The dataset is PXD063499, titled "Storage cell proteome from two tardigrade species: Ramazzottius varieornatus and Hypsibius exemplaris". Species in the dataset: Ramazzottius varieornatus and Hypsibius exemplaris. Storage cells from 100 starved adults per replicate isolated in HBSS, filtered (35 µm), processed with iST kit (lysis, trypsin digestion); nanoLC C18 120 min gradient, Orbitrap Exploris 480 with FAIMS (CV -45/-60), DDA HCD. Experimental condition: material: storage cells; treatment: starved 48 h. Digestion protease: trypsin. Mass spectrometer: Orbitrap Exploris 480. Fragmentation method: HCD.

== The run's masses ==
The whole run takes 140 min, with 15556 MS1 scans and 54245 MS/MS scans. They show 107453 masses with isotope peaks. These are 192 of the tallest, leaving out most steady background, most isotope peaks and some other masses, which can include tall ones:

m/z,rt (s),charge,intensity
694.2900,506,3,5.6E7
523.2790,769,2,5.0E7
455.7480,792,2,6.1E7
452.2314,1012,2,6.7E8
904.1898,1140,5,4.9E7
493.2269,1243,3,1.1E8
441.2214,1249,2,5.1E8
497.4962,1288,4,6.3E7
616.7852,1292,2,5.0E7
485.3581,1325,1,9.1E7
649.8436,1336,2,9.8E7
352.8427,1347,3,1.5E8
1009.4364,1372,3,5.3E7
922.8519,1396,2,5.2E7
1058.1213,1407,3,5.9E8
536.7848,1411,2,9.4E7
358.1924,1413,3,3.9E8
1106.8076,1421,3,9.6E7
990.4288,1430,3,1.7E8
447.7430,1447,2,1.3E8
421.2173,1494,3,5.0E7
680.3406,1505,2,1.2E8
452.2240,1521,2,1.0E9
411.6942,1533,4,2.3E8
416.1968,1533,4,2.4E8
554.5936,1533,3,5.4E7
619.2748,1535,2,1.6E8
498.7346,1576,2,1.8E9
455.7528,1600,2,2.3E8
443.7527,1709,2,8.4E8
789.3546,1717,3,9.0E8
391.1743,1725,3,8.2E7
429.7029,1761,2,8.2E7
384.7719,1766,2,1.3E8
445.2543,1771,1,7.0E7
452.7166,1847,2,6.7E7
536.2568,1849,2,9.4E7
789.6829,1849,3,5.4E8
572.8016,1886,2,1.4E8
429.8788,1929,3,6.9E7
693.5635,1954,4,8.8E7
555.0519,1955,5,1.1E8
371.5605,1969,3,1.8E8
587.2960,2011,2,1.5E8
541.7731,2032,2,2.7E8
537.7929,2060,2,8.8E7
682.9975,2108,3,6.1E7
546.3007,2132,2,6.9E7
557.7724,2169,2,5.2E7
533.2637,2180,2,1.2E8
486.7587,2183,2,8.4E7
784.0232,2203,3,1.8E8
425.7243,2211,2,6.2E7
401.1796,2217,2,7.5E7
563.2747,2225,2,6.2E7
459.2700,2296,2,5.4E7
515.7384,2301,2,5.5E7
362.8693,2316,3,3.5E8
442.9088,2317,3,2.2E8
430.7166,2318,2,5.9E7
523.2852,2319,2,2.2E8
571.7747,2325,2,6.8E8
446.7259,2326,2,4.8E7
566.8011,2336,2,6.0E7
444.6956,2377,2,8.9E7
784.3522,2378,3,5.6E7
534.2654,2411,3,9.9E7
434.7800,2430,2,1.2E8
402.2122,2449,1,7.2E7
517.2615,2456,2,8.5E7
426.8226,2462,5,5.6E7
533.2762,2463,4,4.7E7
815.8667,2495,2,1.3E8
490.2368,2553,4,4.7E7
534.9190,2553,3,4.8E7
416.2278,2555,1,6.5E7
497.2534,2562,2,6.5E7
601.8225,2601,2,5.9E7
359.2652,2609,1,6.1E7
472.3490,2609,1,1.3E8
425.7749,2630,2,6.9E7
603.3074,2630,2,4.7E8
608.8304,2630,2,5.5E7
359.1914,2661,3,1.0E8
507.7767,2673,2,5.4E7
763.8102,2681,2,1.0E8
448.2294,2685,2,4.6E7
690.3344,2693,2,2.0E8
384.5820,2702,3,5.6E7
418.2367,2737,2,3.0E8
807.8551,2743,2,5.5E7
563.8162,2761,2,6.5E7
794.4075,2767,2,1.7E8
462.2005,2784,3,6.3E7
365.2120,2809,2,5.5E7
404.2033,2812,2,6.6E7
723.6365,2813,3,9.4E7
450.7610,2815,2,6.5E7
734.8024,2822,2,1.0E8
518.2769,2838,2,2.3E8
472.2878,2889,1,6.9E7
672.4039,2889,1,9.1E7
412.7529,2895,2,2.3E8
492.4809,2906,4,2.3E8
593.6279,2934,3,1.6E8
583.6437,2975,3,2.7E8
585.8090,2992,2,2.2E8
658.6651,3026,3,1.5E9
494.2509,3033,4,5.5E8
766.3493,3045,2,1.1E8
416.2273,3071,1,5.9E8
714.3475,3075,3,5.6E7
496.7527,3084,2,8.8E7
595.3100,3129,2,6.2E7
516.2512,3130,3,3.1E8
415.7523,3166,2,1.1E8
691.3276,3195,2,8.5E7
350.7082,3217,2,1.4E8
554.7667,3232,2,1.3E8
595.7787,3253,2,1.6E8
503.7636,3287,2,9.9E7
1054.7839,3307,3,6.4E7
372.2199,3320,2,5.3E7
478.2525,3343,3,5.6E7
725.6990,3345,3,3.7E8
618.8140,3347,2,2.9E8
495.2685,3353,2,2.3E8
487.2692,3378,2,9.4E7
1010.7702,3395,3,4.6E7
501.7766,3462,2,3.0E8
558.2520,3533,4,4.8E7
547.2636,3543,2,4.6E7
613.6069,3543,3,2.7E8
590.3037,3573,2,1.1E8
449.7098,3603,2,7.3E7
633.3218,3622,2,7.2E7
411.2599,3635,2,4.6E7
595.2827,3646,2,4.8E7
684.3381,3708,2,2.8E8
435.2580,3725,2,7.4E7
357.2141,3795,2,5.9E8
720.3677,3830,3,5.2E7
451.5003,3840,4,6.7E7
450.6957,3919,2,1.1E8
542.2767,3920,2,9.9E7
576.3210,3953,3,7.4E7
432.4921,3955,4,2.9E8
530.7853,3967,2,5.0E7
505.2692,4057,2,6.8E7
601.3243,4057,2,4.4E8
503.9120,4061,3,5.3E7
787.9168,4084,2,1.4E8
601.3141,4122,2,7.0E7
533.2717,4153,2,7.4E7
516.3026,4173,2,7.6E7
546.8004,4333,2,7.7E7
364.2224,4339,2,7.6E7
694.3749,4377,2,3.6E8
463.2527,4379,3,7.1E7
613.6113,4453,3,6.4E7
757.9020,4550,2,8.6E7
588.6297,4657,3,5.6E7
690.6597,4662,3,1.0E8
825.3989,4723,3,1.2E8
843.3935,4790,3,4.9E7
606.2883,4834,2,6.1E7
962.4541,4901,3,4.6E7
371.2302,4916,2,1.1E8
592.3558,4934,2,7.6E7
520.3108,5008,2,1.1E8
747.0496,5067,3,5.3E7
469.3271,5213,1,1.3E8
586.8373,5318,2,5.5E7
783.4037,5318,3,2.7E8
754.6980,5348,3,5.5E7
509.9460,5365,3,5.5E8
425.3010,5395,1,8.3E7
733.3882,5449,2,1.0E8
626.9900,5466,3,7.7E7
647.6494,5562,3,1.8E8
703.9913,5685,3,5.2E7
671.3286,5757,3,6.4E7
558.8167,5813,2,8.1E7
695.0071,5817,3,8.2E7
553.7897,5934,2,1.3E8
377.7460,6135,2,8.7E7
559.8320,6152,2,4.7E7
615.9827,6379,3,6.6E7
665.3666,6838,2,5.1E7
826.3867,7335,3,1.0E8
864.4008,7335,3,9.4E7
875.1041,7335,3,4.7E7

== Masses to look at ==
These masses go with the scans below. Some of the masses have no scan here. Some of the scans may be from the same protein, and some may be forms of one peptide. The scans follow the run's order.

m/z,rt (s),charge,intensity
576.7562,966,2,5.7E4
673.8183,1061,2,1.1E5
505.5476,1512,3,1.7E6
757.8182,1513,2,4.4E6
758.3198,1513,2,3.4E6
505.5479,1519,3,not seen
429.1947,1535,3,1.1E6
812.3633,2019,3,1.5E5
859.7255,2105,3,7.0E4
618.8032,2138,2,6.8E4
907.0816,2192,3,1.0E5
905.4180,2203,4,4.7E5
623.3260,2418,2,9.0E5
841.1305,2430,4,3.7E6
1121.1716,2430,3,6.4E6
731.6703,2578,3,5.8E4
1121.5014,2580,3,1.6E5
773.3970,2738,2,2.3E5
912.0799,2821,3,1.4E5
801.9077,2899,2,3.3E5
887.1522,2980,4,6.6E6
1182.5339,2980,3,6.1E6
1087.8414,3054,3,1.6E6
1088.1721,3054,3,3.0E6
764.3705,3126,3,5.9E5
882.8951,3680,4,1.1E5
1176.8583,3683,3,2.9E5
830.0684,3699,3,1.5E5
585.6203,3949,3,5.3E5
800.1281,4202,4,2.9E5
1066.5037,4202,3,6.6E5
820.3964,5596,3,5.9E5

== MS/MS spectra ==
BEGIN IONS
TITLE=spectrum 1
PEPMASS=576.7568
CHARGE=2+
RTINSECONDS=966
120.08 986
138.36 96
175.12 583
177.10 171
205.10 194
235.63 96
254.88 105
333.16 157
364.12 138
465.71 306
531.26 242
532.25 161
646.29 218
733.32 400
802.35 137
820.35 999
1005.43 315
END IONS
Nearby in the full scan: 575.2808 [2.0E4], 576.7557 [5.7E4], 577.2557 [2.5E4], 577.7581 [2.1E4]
Ion assignments: y1 +R = 175.12, y4 +NNQ = 531.26, y5 +D = 646.29, y6 +S = 733.32, y7 +S = 820.35, y9 +GQ = 1005.43, b2 +FG = 205.10, b3 +Q = 333.16, y7-H2O = 802.35, y8-H2O 2+ = 465.71, a2 = 177.10, immonium F = 120.08
Top hit: FGQSSDNNQR (high, 99%)

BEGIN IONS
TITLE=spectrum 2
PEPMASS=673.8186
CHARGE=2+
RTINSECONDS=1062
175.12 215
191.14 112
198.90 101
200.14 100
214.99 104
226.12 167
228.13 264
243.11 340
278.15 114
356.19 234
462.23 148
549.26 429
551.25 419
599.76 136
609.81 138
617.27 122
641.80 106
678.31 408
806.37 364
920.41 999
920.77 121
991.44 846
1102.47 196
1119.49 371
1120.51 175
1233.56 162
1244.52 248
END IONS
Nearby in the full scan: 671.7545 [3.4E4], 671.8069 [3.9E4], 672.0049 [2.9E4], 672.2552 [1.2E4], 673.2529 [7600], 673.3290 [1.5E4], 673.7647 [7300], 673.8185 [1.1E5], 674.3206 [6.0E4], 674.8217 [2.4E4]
Ion assignments: y1 +R = 175.12, y4 +TAD = 462.23, y5 +S = 549.26, y6 +E = 678.31, y7 +Q = 806.37, y8 +N = 920.41, y9 +A = 991.44, y10 +Q = 1119.49, y11 +N = 1233.56, y11 2+ = 617.27, b2 +IN = 228.13, b3 +Q = 356.19, y10-NH3 = 1102.47, y10-H2O 2+ = 551.25, a2 = 200.14, NQ internal = 243.11
Top hit: INQANQESTADR (high, 99%)

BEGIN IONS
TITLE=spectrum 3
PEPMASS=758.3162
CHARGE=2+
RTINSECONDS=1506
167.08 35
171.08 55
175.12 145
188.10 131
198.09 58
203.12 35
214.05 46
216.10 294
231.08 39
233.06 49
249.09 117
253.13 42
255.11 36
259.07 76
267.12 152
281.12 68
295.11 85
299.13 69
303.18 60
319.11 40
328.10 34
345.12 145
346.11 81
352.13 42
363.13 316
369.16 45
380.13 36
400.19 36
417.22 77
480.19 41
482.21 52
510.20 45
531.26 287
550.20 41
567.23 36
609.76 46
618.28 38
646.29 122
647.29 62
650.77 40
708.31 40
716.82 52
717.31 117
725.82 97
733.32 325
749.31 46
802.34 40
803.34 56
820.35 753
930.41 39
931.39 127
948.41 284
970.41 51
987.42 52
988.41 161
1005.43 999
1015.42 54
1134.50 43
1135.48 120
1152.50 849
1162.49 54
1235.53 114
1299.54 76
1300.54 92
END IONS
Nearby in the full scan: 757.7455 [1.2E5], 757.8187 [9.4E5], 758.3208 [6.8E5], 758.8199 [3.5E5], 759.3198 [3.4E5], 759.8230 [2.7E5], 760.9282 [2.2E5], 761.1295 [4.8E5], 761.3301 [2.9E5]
Ion assignments: y1 +R = 175.12, y2 +Q = 303.18, y3 +N = 417.22, y4 +N = 531.26, y5 +D = 646.29, y6 +S = 733.32, y7 +S = 820.35, y8 +Q = 948.41, y9 +G = 1005.43, y10 +F = 1152.50, y11 +M[Oxidation] = 1299.54, b2 +NT = 216.10, b3 +M[Oxidation] = 363.13, b4 +F = 510.20, b5 +G = 567.23, y3-NH3 = 400.19, y7-H2O = 802.34, y7-NH3 = 803.34, y8-H2O = 930.41, y8-NH3 = 931.39, y9-H2O = 987.42, y9-NH3 = 988.41, y10-H2O = 1134.50, y10-NH3 = 1135.48, y11-CH4SO = 1235.53, b2-H2O = 198.09, b3-CH4SO = 299.13, b3-H2O = 345.12, b3-NH3 = 346.11, b5-NH3 = 550.20, a2 = 188.10, a4 = 482.21, parent-CH4SO 2+ = 725.82, parent-NH3 2+ = 749.31, TM[Oxidation]-H2O internal = 231.08, TM[Oxidation] internal = 249.09, M[Oxidation]F-CO internal = 267.12, M[Oxidation]F internal = 295.11, M[Oxidation]FG internal = 352.13, M[Oxidation]FGQ internal = 480.19, y11 isotope = 1300.54
Top hit: NTM[Oxidation]FGQSSDNNQR selected as M+1 (fairly high, 90%)

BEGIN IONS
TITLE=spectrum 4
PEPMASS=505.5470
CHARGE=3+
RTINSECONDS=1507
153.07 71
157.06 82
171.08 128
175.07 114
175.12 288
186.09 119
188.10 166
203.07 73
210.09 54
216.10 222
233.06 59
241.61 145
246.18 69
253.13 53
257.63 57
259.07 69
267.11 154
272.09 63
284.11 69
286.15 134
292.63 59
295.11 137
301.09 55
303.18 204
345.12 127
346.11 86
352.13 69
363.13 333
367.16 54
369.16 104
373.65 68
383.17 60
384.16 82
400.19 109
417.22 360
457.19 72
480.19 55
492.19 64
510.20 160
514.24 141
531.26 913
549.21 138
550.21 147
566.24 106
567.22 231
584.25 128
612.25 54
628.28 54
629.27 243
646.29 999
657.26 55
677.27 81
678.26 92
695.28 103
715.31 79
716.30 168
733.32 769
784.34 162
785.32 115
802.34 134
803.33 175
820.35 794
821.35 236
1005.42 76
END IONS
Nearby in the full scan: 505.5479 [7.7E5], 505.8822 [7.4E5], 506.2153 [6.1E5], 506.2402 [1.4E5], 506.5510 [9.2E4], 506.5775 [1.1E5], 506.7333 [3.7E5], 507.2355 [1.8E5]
Compared with scan 1, this peptide measures about 362.12 Da heavier. The peaks in common include that scan's y1, y4, y5, y6 and y7. Moved by the same mass: scan 1's b2 to 567.22 (b5 here), b3 to 695.28 (b6 here).
Ion assignments: y1 +R = 175.12, y2 +Q = 303.18, y3 +N = 417.22, y4 +N = 531.26, y5 +D = 646.29, y6 +S = 733.32, y6 2+ = 367.16, y7 +S = 820.35, b2 +NT = 216.10, b3 +M[Oxidation] = 363.13, b4 +F = 510.20, b5 +G = 567.22, b6 +Q = 695.28, y2-NH3 = 286.15, y3-NH3 = 400.19, y4-NH3 = 514.24, y4-NH3 2+ = 257.63, y5-H2O = 628.28, y5-NH3 = 629.27, y6-H2O = 715.31, y6-NH3 = 716.30, y7-H2O = 802.34, y7-NH3 = 803.33, b3-H2O = 345.12, b3-NH3 = 346.11, b4-H2O = 492.19, b5-H2O = 549.21, b6-H2O = 677.27, b6-NH3 = 678.26, a2 = 188.10, SS-H2O internal = 157.06, SS internal = 175.07, GQ internal = 186.09, SD internal = 203.07, M[Oxidation]F-CO internal = 267.11, M[Oxidation]F internal = 295.11, M[Oxidation]FG internal = 352.13, M[Oxidation]FGQ internal = 480.19
Top hit: NTM[Oxidation]FGQSSDNNQR (high, 99%)

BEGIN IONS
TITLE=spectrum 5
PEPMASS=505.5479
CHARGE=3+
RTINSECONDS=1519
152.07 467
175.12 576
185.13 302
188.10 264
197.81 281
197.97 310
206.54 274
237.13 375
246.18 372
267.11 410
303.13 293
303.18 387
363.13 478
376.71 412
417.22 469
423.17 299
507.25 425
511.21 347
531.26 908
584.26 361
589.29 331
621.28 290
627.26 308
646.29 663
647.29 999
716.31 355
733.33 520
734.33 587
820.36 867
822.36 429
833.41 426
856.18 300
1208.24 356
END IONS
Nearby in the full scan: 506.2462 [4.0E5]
Same precursor as scan 4 and at about the same time. Shared peaks include scan 4's b3, y1, y2, y3, y4, y5, y6 and y7.
Ion assignments: y1 +R = 175.12, y2 +Q = 303.18, y3 +N = 417.22, y4 +N = 531.26, y5 +D = 646.29, y6 +S = 733.33, y7 +S = 820.36, b3 +NTM[Oxidation] = 363.13, a2 = 188.10
Top hit: NTM[Oxidation]FGQSSDNNQR (high, 99%)

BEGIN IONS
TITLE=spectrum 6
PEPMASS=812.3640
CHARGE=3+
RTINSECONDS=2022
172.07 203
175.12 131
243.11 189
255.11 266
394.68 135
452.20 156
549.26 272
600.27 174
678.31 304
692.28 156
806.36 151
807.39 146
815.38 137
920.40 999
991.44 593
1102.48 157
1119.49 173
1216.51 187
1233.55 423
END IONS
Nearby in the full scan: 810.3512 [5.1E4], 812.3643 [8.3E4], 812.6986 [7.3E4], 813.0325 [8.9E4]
Relative to scan 2, the neutral mass is about 1088.45 Da heavier. Recurring here: that scan's y1, y5, y6, y7, y8, y9, y10 and y11.
Ion assignments: y1 +R = 175.12, y5 = 549.26, y6 +E = 678.31, y7 +Q = 806.36, y8 +N = 920.40, y9 +A = 991.44, y10 +Q = 1119.49, y11 +N = 1233.55, b2 +GN = 172.07, b3 +A = 243.11, y7-H2O 2+ = 394.68, y8-NH3 2+ = 452.20, y10-NH3 = 1102.48, y11-NH3 = 1216.51
Top hit: GNAGAGGNSQSTSINQANQESTADR (fairly high, 90%)

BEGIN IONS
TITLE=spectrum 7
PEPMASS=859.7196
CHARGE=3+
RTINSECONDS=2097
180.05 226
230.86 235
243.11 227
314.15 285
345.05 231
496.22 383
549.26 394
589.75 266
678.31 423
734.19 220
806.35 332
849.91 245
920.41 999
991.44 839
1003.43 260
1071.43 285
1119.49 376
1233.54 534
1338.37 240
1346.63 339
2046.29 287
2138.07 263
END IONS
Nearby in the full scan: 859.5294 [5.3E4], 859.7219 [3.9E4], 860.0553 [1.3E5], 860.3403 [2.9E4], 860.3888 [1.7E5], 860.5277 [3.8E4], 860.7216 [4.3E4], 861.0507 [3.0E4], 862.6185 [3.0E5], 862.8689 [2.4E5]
Relative to scan 6, the neutral mass is about 142.07 Da heavier. The peaks in common include that scan's y5, y6, y7, y8, y9, y10 and y11. Moved by the same mass: that scan's b2 to 314.15 (b4 here).
Ion assignments: y5 = 549.26, y6 +E = 678.31, y7 +Q = 806.35, y8 +N = 920.41, y9 +A = 991.44, y9 2+ = 496.22, y10 +Q = 1119.49, y11 +N = 1233.54, y12 +I = 1346.63, b4 = 314.15, NQ internal = 243.11
Top hit: AAGNAGAGGNSQSTSINQANQESTADR (fairly high, 90%)

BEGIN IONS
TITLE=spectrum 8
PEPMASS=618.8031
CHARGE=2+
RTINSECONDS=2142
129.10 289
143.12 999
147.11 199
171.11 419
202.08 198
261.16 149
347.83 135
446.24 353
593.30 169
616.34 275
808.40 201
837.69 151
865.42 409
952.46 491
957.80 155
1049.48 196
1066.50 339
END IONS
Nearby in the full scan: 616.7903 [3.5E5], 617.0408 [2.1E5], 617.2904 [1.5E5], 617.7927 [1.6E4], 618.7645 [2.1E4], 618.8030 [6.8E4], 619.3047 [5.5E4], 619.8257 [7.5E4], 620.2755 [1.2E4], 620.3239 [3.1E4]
Ion assignments: y1 +K = 147.11, y2 +N = 261.16, y4 +GQ = 446.24, y5 +F = 593.30, y7 +NT = 808.40, y8 +G = 865.42, y9 +S = 952.46, y10 +N = 1066.50, b2 +GL = 171.11, y1-H2O = 129.10, y10-NH3 = 1049.48, a2 = 143.12, NS internal = 202.08
Top hit: GLNSGNTFGQNK (high, 99%)

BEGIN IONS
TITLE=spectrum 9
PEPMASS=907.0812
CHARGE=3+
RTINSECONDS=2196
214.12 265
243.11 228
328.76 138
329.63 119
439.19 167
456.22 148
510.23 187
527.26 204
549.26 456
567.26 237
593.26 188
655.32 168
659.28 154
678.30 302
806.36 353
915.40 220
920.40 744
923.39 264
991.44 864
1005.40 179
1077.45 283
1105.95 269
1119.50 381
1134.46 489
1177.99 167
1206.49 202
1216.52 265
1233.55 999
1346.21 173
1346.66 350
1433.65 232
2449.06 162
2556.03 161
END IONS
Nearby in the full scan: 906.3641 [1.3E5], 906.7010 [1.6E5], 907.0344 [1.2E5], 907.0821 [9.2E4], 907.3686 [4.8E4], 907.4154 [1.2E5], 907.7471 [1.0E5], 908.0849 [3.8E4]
Compared with scan 7, this peptide measures about 142.08 Da heavier. Recurring here: that scan's y5, y6, y7, y8, y9, y10 and y11. Shifted by that mass: that scan's b4 to 456.22 (b6 here).
Ion assignments: y5 = 549.26, y6 +E = 678.30, y7 +Q = 806.36, y8 +N = 920.40, y9 +A = 991.44, y10 +Q = 1119.50, y11 +N = 1233.55, y13 +SI = 1433.65, b3 +AAA = 214.12, b6 +AGN = 456.22, b7 +A = 527.26, b9 +GA = 655.32, y11-NH3 = 1216.52, b6-NH3 = 439.19, b7-NH3 = 510.23, b8-NH3 = 567.26, NQ internal = 243.11
Top hit: AAAAGNAGAGGNSQSTSINQANQESTADR (fairly high, 90%)

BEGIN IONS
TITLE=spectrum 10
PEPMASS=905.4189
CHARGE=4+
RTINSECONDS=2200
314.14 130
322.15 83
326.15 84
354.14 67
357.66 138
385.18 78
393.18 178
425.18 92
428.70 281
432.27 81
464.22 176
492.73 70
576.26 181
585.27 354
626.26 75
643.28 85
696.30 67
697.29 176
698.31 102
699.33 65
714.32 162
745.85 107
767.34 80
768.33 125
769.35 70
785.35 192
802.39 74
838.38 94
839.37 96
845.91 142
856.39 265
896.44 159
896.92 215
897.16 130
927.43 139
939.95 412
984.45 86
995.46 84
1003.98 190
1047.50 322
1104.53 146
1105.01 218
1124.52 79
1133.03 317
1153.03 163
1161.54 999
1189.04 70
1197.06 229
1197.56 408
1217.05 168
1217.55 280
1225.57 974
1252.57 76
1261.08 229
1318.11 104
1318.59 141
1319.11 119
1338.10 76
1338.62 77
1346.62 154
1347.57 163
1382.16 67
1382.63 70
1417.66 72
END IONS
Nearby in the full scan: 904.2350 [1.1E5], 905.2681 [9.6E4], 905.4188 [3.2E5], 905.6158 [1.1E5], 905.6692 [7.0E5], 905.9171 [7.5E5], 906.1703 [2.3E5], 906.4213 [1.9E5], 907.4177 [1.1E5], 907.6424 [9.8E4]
Ion assignments: y3 +RTR = 432.27, y10 3+ = 393.18, y13 2+ +NQA = 745.85, y14 2+ +I = 802.39, y15 2+ +S = 845.91, y16 2+ +T = 896.44, y17 2+ +S = 939.95, y18 2+ +Q = 1003.98, y19 2+ +S = 1047.50, y20 2+ +N = 1104.53, y21 2+ +G = 1133.03, y22 2+ +G = 1161.54, y23 2+ +A = 1197.06, y24 2+ +G = 1225.57, y25 2+ +A = 1261.08, y26 2+ +N = 1318.11, y27 2+ +G = 1346.62, y28 2+ +A = 1382.16, y29 2+ +A = 1417.66, b7 = 643.28, b8 +A = 714.32, b9 +A = 785.35, b10 +A = 856.39, b11 +A = 927.43, b12 +G = 984.45, y18-NH3 2+ = 995.46, y21-NH3 2+ = 1124.52, y22-NH3 2+ = 1153.03, y24-NH3 2+ = 1217.05, y25-NH3 2+ = 1252.57, y27-NH3 2+ = 1338.10, b4-H2O = 326.15, b7-NH3 = 626.26, b8-H2O = 696.30, b8-NH3 = 697.29, b9-H2O = 767.34, b9-NH3 = 768.33, b10-H2O = 838.38, b10-NH3 = 839.37, NQA internal = 314.14, y23 2+ isotope = 1197.56, y24-NH3 2+ isotope = 1217.55
Top hit: QGASQGNAAAAGNAGAGGNSQSTSINQANQESTADRTR (high, 99%)

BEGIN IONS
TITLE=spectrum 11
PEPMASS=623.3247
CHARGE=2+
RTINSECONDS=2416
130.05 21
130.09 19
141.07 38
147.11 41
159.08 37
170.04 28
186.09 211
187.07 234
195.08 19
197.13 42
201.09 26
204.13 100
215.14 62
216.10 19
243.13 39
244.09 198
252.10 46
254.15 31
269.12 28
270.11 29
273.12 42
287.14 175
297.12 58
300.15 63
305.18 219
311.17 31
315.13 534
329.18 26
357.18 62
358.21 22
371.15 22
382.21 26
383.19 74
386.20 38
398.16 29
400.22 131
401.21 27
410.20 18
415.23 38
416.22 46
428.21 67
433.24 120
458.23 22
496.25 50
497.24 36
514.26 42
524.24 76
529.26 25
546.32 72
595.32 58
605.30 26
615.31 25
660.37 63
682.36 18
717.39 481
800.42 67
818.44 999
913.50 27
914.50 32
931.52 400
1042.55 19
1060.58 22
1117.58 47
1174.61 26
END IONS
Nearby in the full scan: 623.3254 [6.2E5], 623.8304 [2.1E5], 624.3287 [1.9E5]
Ion assignments: y1 +K = 147.11, y2 +G = 204.13, y3 +T = 305.18, y4 +Q = 433.24, y5 +L = 546.32, y6 +N = 660.37, y7 +G = 717.39, y8 +T = 818.44, y9 +I = 931.52, y11 +GE = 1117.58, y12 +G = 1174.61, b3 +AGG = 186.09, b4 +E = 315.13, b5 +I = 428.21, b6 +T = 529.26, y1-NH3 = 130.09, y4-H2O = 415.23, y4-NH3 = 416.22, y8-NH3 2+ = 401.21, y9-H2O = 913.50, y9-NH3 = 914.50, y10-H2O = 1042.55, b4-H2O = 297.12, b5-H2O = 410.20, a4 = 287.14, a5 = 400.22, TG-H2O internal = 141.07, TG internal = 159.08, GE internal = 187.07, IT-H2O internal = 197.13, IT internal = 215.14, EI internal = 243.13, GGE internal = 244.09, TGN internal = 273.12, GEI internal = 300.15, GGEI internal = 357.18, ITGN internal = 386.20
Top hit: AGGEITGNLQTGK (high, 99%)

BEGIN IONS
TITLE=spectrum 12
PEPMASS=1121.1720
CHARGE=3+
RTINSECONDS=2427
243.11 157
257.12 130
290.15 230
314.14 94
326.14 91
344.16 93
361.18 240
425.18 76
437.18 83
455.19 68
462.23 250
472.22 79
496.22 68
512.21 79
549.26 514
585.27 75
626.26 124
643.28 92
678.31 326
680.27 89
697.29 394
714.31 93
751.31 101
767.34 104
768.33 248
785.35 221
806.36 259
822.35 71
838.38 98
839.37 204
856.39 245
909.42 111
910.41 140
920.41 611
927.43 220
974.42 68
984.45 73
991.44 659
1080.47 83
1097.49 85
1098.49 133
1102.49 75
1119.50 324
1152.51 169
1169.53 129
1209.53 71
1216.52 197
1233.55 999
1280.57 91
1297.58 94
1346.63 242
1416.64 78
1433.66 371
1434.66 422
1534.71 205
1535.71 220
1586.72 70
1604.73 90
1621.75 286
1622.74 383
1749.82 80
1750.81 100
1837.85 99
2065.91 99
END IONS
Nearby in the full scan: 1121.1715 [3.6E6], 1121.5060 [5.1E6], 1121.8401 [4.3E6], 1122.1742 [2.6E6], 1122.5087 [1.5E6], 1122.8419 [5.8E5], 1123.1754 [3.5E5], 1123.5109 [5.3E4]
Against scan 10, the neutral mass is about 257.15 Da lighter. Recurring here: scan 10's b7, b8, b9, b10, b11 and b12.
Ion assignments: y2 +DR = 290.15, y3 +A = 361.18, y4 +T = 462.23, y5 +S = 549.26, y6 +E = 678.31, y7 +Q = 806.36, y8 +N = 920.41, y9 +A = 991.44, y10 +Q = 1119.50, y11 +N = 1233.55, y12 +I = 1346.63, y13 +S = 1433.66, y14 +T = 1534.71, y15 +S = 1621.75, b3 +QGA = 257.12, b4 +S = 344.16, b5 +Q = 472.22, b7 +GN = 643.28, b8 +A = 714.31, b9 +A = 785.35, b10 +A = 856.39, b11 +A = 927.43, b12 +G = 984.45, b13 +N = 1098.49, b14 +A = 1169.53, b16 +GA = 1297.58, y9-NH3 = 974.42, y11-NH3 = 1216.52, y13-NH3 = 1416.64, b4-H2O = 326.14, b5-NH3 = 455.19, b6-NH3 = 512.21, b7-NH3 = 626.26, b8-NH3 = 697.29, b9-H2O = 767.34, b9-NH3 = 768.33, b10-H2O = 838.38, b10-NH3 = 839.37, b11-H2O = 909.42, b11-NH3 = 910.41, b13-H2O = 1080.47, b14-NH3 = 1152.51, b15-NH3 = 1209.53, b16-NH3 = 1280.57, NQ internal = 243.11, NQA internal = 314.14, y13 isotope = 1434.66, y14 isotope = 1535.71, y15 isotope = 1622.74
Top hit: QGASQGNAAAAGNAGAGGNSQSTSINQANQESTADR (high, 99%)

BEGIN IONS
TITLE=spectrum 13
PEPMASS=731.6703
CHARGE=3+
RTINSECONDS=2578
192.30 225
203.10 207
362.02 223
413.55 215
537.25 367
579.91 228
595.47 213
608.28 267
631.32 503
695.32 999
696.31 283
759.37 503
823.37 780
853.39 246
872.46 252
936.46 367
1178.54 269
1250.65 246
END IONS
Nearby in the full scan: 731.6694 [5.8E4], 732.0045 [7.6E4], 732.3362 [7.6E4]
Ion assignments: y4 = 537.25, y5 +A = 608.28, y6 +S = 695.32, y7 +Q = 823.37, y8 +L = 936.46, y11 +GGQ = 1178.54, y6-CH4SO = 631.32, y7-CH4SO = 759.37, y8-CH4SO = 872.46, a2 = 203.10
Top hit: TEGSNAGGAAQAGGQLQSASQM[Oxidation]R (fairly high, 90%)

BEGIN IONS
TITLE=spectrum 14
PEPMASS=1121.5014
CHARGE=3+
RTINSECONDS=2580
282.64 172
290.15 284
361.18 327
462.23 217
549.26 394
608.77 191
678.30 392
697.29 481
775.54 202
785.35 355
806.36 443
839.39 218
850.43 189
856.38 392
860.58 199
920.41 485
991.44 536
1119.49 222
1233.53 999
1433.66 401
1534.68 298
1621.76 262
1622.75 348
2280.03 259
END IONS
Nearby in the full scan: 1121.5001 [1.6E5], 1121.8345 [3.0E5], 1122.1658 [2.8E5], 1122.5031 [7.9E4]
Ion assignments: y2 +DR = 290.15, y3 +A = 361.18, y4 +T = 462.23, y5 +S = 549.26, y6 +E = 678.30, y7 +Q = 806.36, y8 +N = 920.41, y9 +A = 991.44, y10 +Q = 1119.49, y11 +N = 1233.53, y13 +SI = 1433.66, y14 +T = 1534.68, y15 +S = 1621.76, b9 = 785.35, b10 +A = 856.38, y11-NH3 2+ = 608.77, b8-NH3 = 697.29
Top hit: QGASQGNAAAAGN[Deamidated]AGAGGNSQSTSINQANQESTADR (very low, 35%); alternatively QGASQGNAAAAGNAGAGGN[Deamidated]SQSTSINQANQESTADR (very low, 35%); alternatively QGASQGNAAAAGNAGAGGNSQSTSINQANQESTADR selected as M+1 (very low, 10%); alternatively QGASQGNAAAAGNAGAGGNSQ[Deamidated]STSINQANQESTADR (very low, 5%)
Either deamidation, or the instrument picked a heavier isotope.

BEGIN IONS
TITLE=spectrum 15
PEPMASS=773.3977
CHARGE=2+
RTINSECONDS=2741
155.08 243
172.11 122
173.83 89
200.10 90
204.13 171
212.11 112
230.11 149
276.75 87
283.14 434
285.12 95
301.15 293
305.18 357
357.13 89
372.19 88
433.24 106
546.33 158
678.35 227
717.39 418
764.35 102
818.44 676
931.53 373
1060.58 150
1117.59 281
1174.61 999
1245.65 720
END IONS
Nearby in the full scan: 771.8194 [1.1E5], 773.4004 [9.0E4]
Compared with scan 11, the neutral mass is about 300.15 Da heavier. The peaks in common include that scan's y3, y4, y5, y7, y8, y9, y11 and y12.
Ion assignments: y2 +GK = 204.13, y3 +T = 305.18, y4 +Q = 433.24, y5 +L = 546.33, y7 +GN = 717.39, y8 +T = 818.44, y9 +I = 931.53, y10 +E = 1060.58, y11 +G = 1117.59, y12 +G = 1174.61, y13 +A = 1245.65, b3 +ATQ = 301.15, b4 +A = 372.19, y14-H2O 2+ = 678.35, b2-H2O = 155.08, b3-H2O = 283.14, QA-CO internal = 172.11, QA internal = 200.10, TQ internal = 230.11
Top hit: ATQAGGEITGNLQTGK (high, 99%)

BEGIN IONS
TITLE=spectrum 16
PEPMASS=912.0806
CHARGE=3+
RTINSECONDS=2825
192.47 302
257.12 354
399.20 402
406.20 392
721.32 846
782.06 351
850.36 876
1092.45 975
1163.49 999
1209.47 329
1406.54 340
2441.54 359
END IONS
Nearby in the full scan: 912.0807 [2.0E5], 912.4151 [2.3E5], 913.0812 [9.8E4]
Ion assignments: y4 = 406.20, y7 +ADE = 721.32, y8 +E = 850.36, y10 +NQ = 1092.45, y11 +A = 1163.49, b5 = 399.20, AGQ internal = 257.12
Top hit: AAAGQAGAGGVGSSSSLNQANQEADESGSR (low, 60%)

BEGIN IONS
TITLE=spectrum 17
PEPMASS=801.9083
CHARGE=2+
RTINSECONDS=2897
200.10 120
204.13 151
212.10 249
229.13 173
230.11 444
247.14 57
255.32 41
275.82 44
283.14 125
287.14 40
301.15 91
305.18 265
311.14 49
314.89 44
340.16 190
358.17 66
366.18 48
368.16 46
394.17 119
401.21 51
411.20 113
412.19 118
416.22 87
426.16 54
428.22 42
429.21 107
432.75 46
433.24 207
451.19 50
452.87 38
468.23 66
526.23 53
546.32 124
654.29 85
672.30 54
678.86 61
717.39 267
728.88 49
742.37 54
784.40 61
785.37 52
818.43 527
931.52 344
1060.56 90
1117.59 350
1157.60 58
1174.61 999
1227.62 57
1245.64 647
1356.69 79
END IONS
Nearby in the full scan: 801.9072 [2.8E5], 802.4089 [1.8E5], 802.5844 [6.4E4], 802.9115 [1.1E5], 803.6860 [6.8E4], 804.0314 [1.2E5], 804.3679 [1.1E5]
Relative to scan 15, the neutral mass is about 57.02 Da heavier. Shared peaks include scan 15's y5, y7, y8, y9, y10, y11, y12 and y13. Moved by the same mass: scan 15's b3 to 358.17 (b4 here), b4 to 429.21 (b5 here).
Ion assignments: y2 +GK = 204.13, y3 +T = 305.18, y4 +Q = 433.24, y5 +L = 546.32, y7 +GN = 717.39, y8 +T = 818.43, y9 +I = 931.52, y10 +E = 1060.56, y11 +G = 1117.59, y12 +G = 1174.61, y13 +A = 1245.64, b3 +GAT = 230.11, b4 +Q = 358.17, b5 +A = 429.21, b8 +GGE = 672.30, b9 +I = 785.37, y4-NH3 = 416.22, y8-NH3 2+ = 401.21, y12-NH3 = 1157.60, y13-H2O = 1227.62, y14-NH3 = 1356.69, y15-H2O 2+ = 728.88, b3-H2O = 212.10, b4-H2O = 340.16, b5-H2O = 411.20, b5-NH3 = 412.19, b6-H2O = 468.23, b7-NH3 = 526.23, b8-H2O = 654.29, QA internal = 200.10, ATQ-H2O internal = 283.14, ATQ internal = 301.15
Top hit: GATQAGGEITGNLQTGK (high, 99%)

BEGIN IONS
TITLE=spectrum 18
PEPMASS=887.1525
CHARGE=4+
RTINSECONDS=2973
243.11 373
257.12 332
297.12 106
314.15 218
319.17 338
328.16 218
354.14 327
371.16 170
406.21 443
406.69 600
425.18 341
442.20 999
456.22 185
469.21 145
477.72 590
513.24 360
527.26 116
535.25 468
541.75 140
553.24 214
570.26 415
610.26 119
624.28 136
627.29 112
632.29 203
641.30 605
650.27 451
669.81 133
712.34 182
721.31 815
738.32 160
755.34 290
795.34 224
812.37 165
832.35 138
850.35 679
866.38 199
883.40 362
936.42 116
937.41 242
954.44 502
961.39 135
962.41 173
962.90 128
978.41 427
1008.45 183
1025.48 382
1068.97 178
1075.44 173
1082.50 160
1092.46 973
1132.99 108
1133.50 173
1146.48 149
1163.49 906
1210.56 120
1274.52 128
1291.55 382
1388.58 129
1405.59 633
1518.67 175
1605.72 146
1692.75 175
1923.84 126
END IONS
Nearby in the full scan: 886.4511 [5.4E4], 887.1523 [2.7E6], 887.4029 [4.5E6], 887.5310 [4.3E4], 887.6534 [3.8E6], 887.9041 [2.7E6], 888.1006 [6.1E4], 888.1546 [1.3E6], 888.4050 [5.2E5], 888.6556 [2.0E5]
Ion assignments: y3 +GSR = 319.17, y4 +S = 406.21, y5 +E = 535.25, y6 +D = 650.27, y7 +A = 721.31, y8 +E = 850.35, y9 +Q = 978.41, y10 +N = 1092.46, y11 +A = 1163.49, y12 +Q = 1291.55, y13 +N = 1405.59, y14 +L = 1518.67, y15 +S = 1605.72, y16 +S = 1692.75, y19 +GSS = 1923.84, y19 2+ = 962.41, y22 2+ +GGV = 1068.97, b2 +QN = 243.11, b3 +Q = 371.16, b4 +A = 442.20, b5 +Q = 570.26, b6 +G = 627.29, b7 +Q = 755.34, b8 +G = 812.37, b9 +A = 883.40, b10 +A = 954.44, b11 +A = 1025.48, b12 +G = 1082.50, b13 +Q = 1210.56, y9-NH3 = 961.39, y12-NH3 = 1274.52, y13-NH3 = 1388.58, b3-NH3 = 354.14, b4-NH3 = 425.18, b5-NH3 = 553.24, b6-NH3 = 610.26, b7-NH3 = 738.32, b8-NH3 = 795.34, b9-NH3 = 866.38, b10-NH3 = 937.41, b11-NH3 = 1008.45, AQG internal = 257.12, NQA internal = 314.15, QAQ internal = 328.16
Top hit: QNQAQGQGAAAGQAGAGGVGSSSSLNQANQEADESGSR (fairly high, 90%); alternatively NQQAQGQGAAAGQAGAGGVGSSSSLNQANQEADESGSR (very low, 10%)
The order of two neighbouring residues is in doubt.

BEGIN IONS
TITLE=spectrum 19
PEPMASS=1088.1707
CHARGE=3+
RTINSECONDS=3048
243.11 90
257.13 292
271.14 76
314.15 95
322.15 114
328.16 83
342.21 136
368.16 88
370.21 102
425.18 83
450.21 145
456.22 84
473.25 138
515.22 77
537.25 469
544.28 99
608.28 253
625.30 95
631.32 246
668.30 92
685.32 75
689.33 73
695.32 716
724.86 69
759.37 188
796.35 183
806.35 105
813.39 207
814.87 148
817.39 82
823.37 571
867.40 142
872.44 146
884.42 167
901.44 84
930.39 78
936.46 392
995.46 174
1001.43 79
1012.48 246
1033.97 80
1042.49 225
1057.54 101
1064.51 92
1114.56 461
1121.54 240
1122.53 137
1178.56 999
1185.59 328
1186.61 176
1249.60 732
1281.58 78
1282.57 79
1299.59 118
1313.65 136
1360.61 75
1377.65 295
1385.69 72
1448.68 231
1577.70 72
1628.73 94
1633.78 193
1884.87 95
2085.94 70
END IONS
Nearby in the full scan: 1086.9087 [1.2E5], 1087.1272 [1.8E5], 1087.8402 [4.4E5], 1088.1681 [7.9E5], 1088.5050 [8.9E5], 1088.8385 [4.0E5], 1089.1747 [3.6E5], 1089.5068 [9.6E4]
Ion assignments: y2 +M[Oxidation]R = 322.15, y3 +Q = 450.21, y4 +S = 537.25, y5 +A = 608.28, y6 +S = 695.32, y7 +Q = 823.37, y8 +L = 936.46, y9 +Q = 1064.51, y10 +G = 1121.54, y11 +G = 1178.56, y12 +A = 1249.60, y12 2+ = 625.30, y13 +Q = 1377.65, y13 2+ = 689.33, y14 +A = 1448.68, y14 2+ = 724.86, y17 +GGA = 1633.78, y17 2+ = 817.39, b3 +AQG = 257.13, b4 +I = 370.21, b7 +SNN = 685.32, b8 +Q = 813.39, b9 +A = 884.42, b10 +Q = 1012.48, b13 +GTE = 1299.59, b17 = 1628.73, b21 = 1884.87, y4-CH4SO = 473.25, y5-CH4SO = 544.28, y6-CH4SO = 631.32, y7-CH4SO = 759.37, y7-NH3 = 806.35, y10-CH4SO = 1057.54, y11-CH4SO = 1114.56, y12-CH4SO = 1185.59, y13-CH4SO = 1313.65, y13-NH3 = 1360.61, b7-NH3 = 668.30, b8-NH3 = 796.35, b9-NH3 = 867.40, b10-NH3 = 995.46, b13-H2O = 1281.58, b13-NH3 = 1282.57, a4 = 342.21, NQ internal = 243.11, AAQ internal = 271.14, NQA internal = 314.15, QAQ internal = 328.16
Top hit: AQGISNNQAQGTEGSNAGGAAQAGGQLQSASQM[Oxidation]R selected as M+1 (high, 99%)

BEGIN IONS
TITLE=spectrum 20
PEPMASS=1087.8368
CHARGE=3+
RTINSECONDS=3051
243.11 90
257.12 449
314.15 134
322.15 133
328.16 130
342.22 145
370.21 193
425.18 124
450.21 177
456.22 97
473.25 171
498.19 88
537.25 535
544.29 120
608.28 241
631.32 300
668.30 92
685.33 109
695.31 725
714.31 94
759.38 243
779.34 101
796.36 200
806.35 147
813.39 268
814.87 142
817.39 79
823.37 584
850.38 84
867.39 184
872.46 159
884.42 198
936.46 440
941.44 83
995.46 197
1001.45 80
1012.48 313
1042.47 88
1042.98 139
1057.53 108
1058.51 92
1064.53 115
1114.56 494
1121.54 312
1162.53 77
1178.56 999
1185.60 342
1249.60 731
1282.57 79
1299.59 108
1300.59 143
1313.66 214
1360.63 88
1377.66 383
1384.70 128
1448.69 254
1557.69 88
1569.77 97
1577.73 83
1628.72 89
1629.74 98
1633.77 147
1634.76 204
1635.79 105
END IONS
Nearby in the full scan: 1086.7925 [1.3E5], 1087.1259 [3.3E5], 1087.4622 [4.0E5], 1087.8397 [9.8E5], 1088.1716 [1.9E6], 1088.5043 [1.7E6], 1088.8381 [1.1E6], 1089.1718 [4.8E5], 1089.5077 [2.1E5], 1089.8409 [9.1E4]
Against scan 13, this peptide measures about 1068.50 Da heavier. The peaks in common include that scan's y4, y5, y6, y7, y8 and y11.
Ion assignments: y2 +M[Oxidation]R = 322.15, y3 +Q = 450.21, y4 +S = 537.25, y5 +A = 608.28, y6 +S = 695.31, y7 +Q = 823.37, y8 +L = 936.46, y10 +GQ = 1121.54, y11 +G = 1178.56, y12 +A = 1249.60, y13 +Q = 1377.66, y14 +A = 1448.69, y17 +GGA = 1633.77, y17 2+ = 817.39, b3 +AQG = 257.12, b4 +I = 370.21, b7 +SNN = 685.33, b8 +Q = 813.39, b9 +A = 884.42, b10 +Q = 1012.48, b13 +GTE = 1299.59, b16 +GSN = 1557.69, b17 +A = 1628.72, y5-CH4SO = 544.29, y6-CH4SO = 631.32, y7-CH4SO = 759.38, y7-NH3 = 806.35, y8-CH4SO = 872.46, y11-CH4SO = 1114.56, y12-CH4SO = 1185.60, y13-CH4SO = 1313.66, y13-NH3 = 1360.63, y14-CH4SO = 1384.70, y17-CH4SO = 1569.77, b7-NH3 = 668.30, b8-NH3 = 796.36, b9-NH3 = 867.39, b10-NH3 = 995.46, b13-NH3 = 1282.57, a4 = 342.22, NQ internal = 243.11, NQA internal = 314.15, QAQ internal = 328.16, b13 isotope = 1300.59
Top hit: AQGISNNQAQGTEGSNAGGAAQAGGQLQSASQM[Oxidation]R (high, 99%)

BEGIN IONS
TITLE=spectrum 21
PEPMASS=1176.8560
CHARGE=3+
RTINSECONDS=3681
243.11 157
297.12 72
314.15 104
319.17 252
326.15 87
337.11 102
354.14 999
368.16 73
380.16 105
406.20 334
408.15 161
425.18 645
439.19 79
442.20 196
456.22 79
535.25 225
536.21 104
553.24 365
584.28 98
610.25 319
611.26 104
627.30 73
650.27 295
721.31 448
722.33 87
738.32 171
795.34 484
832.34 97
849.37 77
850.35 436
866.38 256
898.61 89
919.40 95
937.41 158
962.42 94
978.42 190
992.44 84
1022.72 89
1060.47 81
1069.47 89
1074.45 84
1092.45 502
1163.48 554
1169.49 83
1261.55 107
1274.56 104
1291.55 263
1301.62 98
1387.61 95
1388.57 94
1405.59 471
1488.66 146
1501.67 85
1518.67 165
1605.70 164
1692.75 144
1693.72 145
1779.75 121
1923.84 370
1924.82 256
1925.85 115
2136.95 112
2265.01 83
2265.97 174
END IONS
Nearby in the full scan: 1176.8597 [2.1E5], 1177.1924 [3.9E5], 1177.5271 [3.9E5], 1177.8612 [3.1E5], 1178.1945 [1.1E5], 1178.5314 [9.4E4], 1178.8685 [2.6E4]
Compared with scan 18, the neutral mass is about 17.03 Da lighter. The peaks in common include that scan's y10, y11, y12, y13, y14, y15, y16 and y19 2+. Moved by the same mass: that scan's b4 to 425.18, b5 to 553.24, b6 to 610.25, b7 to 738.32, b8 to 795.34.
Ion assignments: y3 +GSR = 319.17, y4 +S = 406.20, y5 +E = 535.25, y6 +D = 650.27, y7 +A = 721.31, y8 +E = 850.35, y9 +Q = 978.42, y10 +N = 1092.45, y11 +A = 1163.48, y12 +Q = 1291.55, y13 +N = 1405.59, y14 +L = 1518.67, y15 +S = 1605.70, y16 +S = 1692.75, y17 +S = 1779.75, y19 2+ +GS = 962.42, y22 +GGV = 2136.95, y24 +GA = 2265.01, y33 2+ = 1488.66, b3 +[Gln->pyro-Glu]-QNQ = 354.14, b4 +A = 425.18, b5 +Q = 553.24, b6 +G = 610.25, b7 +Q = 738.32, b8 +G = 795.34, b9 +A = 866.38, b10 +A = 937.41, b23 = 1923.84, y8-H2O = 832.34, y10-H2O = 1074.45, y13-H2O = 1387.61, y13-NH3 = 1388.57, y14-NH3 = 1501.67, y22-NH3 2+ = 1060.47, b3-NH3 = 337.11, b4-NH3 = 408.15, b5-NH3 = 536.21, b10-H2O = 919.40, a3 = 326.15, NQ internal = 243.11, NQA internal = 314.15, NQAQ internal = 442.20
Top hit: [Gln->pyro-Glu]-QNQAQGQGAAAGQAGAGGVGSSSSLNQANQEADESGSR (high, 99%)

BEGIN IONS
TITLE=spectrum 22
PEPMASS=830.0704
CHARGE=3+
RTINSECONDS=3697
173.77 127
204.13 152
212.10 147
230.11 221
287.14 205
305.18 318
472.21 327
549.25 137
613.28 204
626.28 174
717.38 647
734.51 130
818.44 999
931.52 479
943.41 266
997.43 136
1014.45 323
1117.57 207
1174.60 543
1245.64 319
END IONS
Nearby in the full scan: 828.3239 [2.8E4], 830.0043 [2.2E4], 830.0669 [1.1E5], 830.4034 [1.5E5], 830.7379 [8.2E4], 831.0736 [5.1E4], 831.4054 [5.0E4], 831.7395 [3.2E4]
Against scan 17, this peptide measures about 885.39 Da heavier. Shared peaks include that scan's y2, y3, y7, y8, y9, y11, y12 and y13.
Ion assignments: y2 +GK = 204.13, y3 +T = 305.18, y7 = 717.38, y8 +T = 818.44, y9 +I = 931.52, y11 +GE = 1117.57, y12 +G = 1174.60, y13 +A = 1245.64, b3 +ATG = 230.11, b5 +QN = 472.21, b10 = 943.41, b11 +A = 1014.45, b3-H2O = 212.10, b11-NH3 = 997.43, TGQ internal = 287.14
Top hit: ATGQNPTTDGATQAGGEITGNLQTGK (fairly high, 90%)

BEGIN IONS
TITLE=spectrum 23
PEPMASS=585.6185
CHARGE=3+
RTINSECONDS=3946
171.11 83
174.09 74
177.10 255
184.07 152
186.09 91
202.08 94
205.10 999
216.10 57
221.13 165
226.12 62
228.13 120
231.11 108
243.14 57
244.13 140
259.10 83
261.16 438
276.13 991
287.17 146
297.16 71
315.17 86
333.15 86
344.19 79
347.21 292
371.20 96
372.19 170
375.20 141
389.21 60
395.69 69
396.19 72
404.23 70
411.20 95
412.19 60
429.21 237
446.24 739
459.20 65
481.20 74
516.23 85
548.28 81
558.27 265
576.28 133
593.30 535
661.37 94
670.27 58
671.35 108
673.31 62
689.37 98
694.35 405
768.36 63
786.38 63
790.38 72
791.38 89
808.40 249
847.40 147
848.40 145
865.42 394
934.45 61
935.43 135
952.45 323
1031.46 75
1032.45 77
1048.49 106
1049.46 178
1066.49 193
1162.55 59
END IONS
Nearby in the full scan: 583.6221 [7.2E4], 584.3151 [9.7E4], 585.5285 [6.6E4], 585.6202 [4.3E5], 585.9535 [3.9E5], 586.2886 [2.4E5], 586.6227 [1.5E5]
Against scan 8, the neutral mass is about 518.24 Da heavier. Shared peaks include that scan's y2, y4, y5, y7, y8, y9 and y10. Shifted by that mass: that scan's b2 to 689.37 (b8 here).
Ion assignments: y2 +NK = 261.16, y3 +Q = 389.21, y4 +G = 446.24, y5 +F = 593.30, y5 2+ = 297.16, y6 +T = 694.35, y7 +N = 808.40, y8 +G = 865.42, y9 +S = 952.45, y10 +N = 1066.49, b2 +FG = 205.10, b3 +A = 276.13, b4 +V = 375.20, b7 +GSG = 576.28, b8 +L = 689.37, b13 = 1162.55, y2-NH3 = 244.13, y3-H2O = 371.20, y3-NH3 = 372.19, y4-NH3 = 429.21, y7-H2O = 790.38, y7-NH3 = 791.38, y7-H2O 2+ = 395.69, y7-NH3 2+ = 396.19, y8-H2O = 847.40, y8-NH3 = 848.40, y9-H2O = 934.45, y9-NH3 = 935.43, y10-H2O = 1048.49, y10-NH3 = 1049.46, b7-H2O = 558.27, b8-H2O = 671.35, b9-NH3 = 786.38, a2 = 177.10, a4 = 347.21, a7 = 548.28, a8 = 661.37, AV internal = 171.11, NS-CO internal = 174.09, NS-H2O internal = 184.07, GQ internal = 186.09, NS internal = 202.08, NT internal = 216.10, LN internal = 228.13, NSG internal = 259.10, LNS internal = 315.17, FGQ internal = 333.15
Top hit: FGAVGSGLNSGNTFGQNK (high, 99%)

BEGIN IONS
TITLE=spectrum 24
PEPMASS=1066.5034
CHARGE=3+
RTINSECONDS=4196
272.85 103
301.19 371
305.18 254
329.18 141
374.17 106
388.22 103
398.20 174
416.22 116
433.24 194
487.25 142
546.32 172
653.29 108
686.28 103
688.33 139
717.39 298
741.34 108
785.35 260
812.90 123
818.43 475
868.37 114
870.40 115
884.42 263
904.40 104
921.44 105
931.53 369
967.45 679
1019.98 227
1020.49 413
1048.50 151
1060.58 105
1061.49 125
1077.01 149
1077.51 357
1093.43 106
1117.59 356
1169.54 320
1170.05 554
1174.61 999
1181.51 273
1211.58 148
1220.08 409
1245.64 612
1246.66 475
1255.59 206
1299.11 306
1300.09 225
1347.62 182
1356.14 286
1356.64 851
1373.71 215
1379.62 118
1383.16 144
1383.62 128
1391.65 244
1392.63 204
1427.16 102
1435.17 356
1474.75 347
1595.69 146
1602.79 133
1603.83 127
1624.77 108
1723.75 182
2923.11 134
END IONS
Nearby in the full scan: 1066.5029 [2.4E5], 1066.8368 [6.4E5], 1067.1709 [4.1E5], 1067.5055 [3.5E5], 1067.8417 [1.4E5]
Against scan 22, this peptide measures about 709.30 Da heavier. The peaks in common include that scan's y3, y7, y8, y9, y11, y12 and y13. Moved by the same mass: scan 22's b11 to 1723.75 (b19 here).
Ion assignments: y3 +TGK = 305.18, y4 +Q = 433.24, y5 +L = 546.32, y7 +GN = 717.39, y8 +T = 818.43, y9 +I = 931.53, y10 +E = 1060.58, y11 +G = 1117.59, y12 +G = 1174.61, y13 +A = 1245.64, y14 +Q = 1373.71, y15 +T = 1474.75, y17 +GA = 1602.79, y18 2+ +D[Cation:Na] = 870.40, y21 2+ +PTT = 1019.98, y22 2+ +N = 1077.01, y24 2+ +GQ = 1169.54, y25 2+ +T = 1220.08, y26 2+ +A = 1255.59, y27 2+ +S = 1299.11, y28 2+ +N = 1356.14, y29 2+ +A = 1391.65, y30 2+ +S = 1435.17, b4 = 329.18, b5 +S = 416.22, b6 +A = 487.25, b8 +NS = 688.33, b17 = 1595.69, b19 +GA = 1723.75, y25-NH3 2+ = 1211.58, y28-NH3 2+ = 1347.62, b5-H2O = 398.20, b9-H2O = 741.34, a4 = 301.19, NSAT internal = 374.17, y21 2+ isotope = 1020.49, y22 2+ isotope = 1077.51, y24 2+ isotope = 1170.05, y28 2+ isotope = 1356.64
Top hit: ASGLSANSATGQNPTTDGATQAGGEITGNLQTGK, carrying a sodium ion in place of a proton (+21.982 Da) at an undetermined site (fairly high, 90%)

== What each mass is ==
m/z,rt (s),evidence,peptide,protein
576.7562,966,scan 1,FGQSSDNNQR,Uncharacterized protein (A0A1D1VF63)
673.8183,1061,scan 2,INQANQESTADR,Uncharacterized protein (A0A1D1VF63)
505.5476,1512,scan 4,NTM[Oxidation]FGQSSDNNQR,Uncharacterized protein (A0A1D1VF63)
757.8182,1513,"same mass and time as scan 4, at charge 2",NTM[Oxidation]FGQSSDNNQR,Uncharacterized protein (A0A1D1VF63)
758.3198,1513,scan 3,NTM[Oxidation]FGQSSDNNQR selected as M+1,Uncharacterized protein (A0A1D1VF63)
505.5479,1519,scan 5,NTM[Oxidation]FGQSSDNNQR,Uncharacterized protein (A0A1D1VF63)
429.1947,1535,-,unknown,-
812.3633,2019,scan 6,GNAGAGGNSQSTSINQANQESTADR,Uncharacterized protein (A0A1D1VF63)
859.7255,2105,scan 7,AAGNAGAGGNSQSTSINQANQESTADR,Uncharacterized protein (A0A1D1VF63)
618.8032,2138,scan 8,GLNSGNTFGQNK,Uncharacterized protein (A0A1D1VF63)
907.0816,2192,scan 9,AAAAGNAGAGGNSQSTSINQANQESTADR,Uncharacterized protein (A0A1D1VF63)
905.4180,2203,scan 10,QGASQGNAAAAGNAGAGGNSQSTSINQANQESTADRTR,Uncharacterized protein (A0A1D1VF63)
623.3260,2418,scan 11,AGGEITGNLQTGK,Uncharacterized protein (A0A1D1VF63)
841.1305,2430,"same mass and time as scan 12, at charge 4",QGASQGNAAAAGNAGAGGNSQSTSINQANQESTADR,Uncharacterized protein (A0A1D1VF63)
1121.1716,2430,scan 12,QGASQGNAAAAGNAGAGGNSQSTSINQANQESTADR,Uncharacterized protein (A0A1D1VF63)
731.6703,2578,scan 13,TEGSNAGGAAQAGGQLQSASQM[Oxidation]R,Uncharacterized protein (A0A1D1VF63)
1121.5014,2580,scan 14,QGASQGNAAAAGN[Deamidated]AGAGGNSQSTSINQANQESTADR (uncertain),Uncharacterized protein (A0A1D1VF63)
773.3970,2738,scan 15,ATQAGGEITGNLQTGK,Uncharacterized protein (A0A1D1VF63)
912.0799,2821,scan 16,AAAGQAGAGGVGSSSSLNQANQEADESGSR (uncertain),"Uncharacterized protein (A0A1D1VF63), if the peptide is right"
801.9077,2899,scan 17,GATQAGGEITGNLQTGK,Uncharacterized protein (A0A1D1VF63)
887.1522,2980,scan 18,QNQAQGQGAAAGQAGAGGVGSSSSLNQANQEADESGSR,Uncharacterized protein (A0A1D1VF63)
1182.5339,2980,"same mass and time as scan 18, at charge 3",QNQAQGQGAAAGQAGAGGVGSSSSLNQANQEADESGSR,Uncharacterized protein (A0A1D1VF63)
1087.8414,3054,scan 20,AQGISNNQAQGTEGSNAGGAAQAGGQLQSASQM[Oxidation]R,Uncharacterized protein (A0A1D1VF63)
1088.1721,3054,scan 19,AQGISNNQAQGTEGSNAGGAAQAGGQLQSASQM[Oxidation]R selected as M+1,Uncharacterized protein (A0A1D1VF63)
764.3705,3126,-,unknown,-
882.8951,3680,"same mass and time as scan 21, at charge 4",[Gln->pyro-Glu]-QNQAQGQGAAAGQAGAGGVGSSSSLNQANQEADESGSR,Uncharacterized protein (A0A1D1VF63)
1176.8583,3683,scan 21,[Gln->pyro-Glu]-QNQAQGQGAAAGQAGAGGVGSSSSLNQANQEADESGSR,Uncharacterized protein (A0A1D1VF63)
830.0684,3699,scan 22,ATGQNPTTDGATQAGGEITGNLQTGK,Uncharacterized protein (A0A1D1VF63)
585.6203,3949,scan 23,FGAVGSGLNSGNTFGQNK,Uncharacterized protein (A0A1D1VF63)
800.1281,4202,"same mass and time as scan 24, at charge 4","ASGLSANSATGQNPTTDGATQAGGEITGNLQTGK plus a sodium ion in place of a proton (+21.982 Da), site not determined",Uncharacterized protein (A0A1D1VF63)
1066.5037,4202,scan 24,"ASGLSANSATGQNPTTDGATQAGGEITGNLQTGK, carrying a sodium ion in place of a proton (+21.982 Da) at an undetermined site",Uncharacterized protein (A0A1D1VF63)
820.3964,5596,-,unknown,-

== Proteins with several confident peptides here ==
- Scans 1, 2, 3, 4, 5, 6, 7, 8, 9, 10, 11, 12, 13, 14, 15, 17, 18, 19, 20, 21, 22, 23 and 24: 18 peptides of Uncharacterized protein (RvY_08490-2, A0A1D1VF63). These scans cover residues 154-256 and 309-380 of its 392 residues. Scan 16 may belong here too.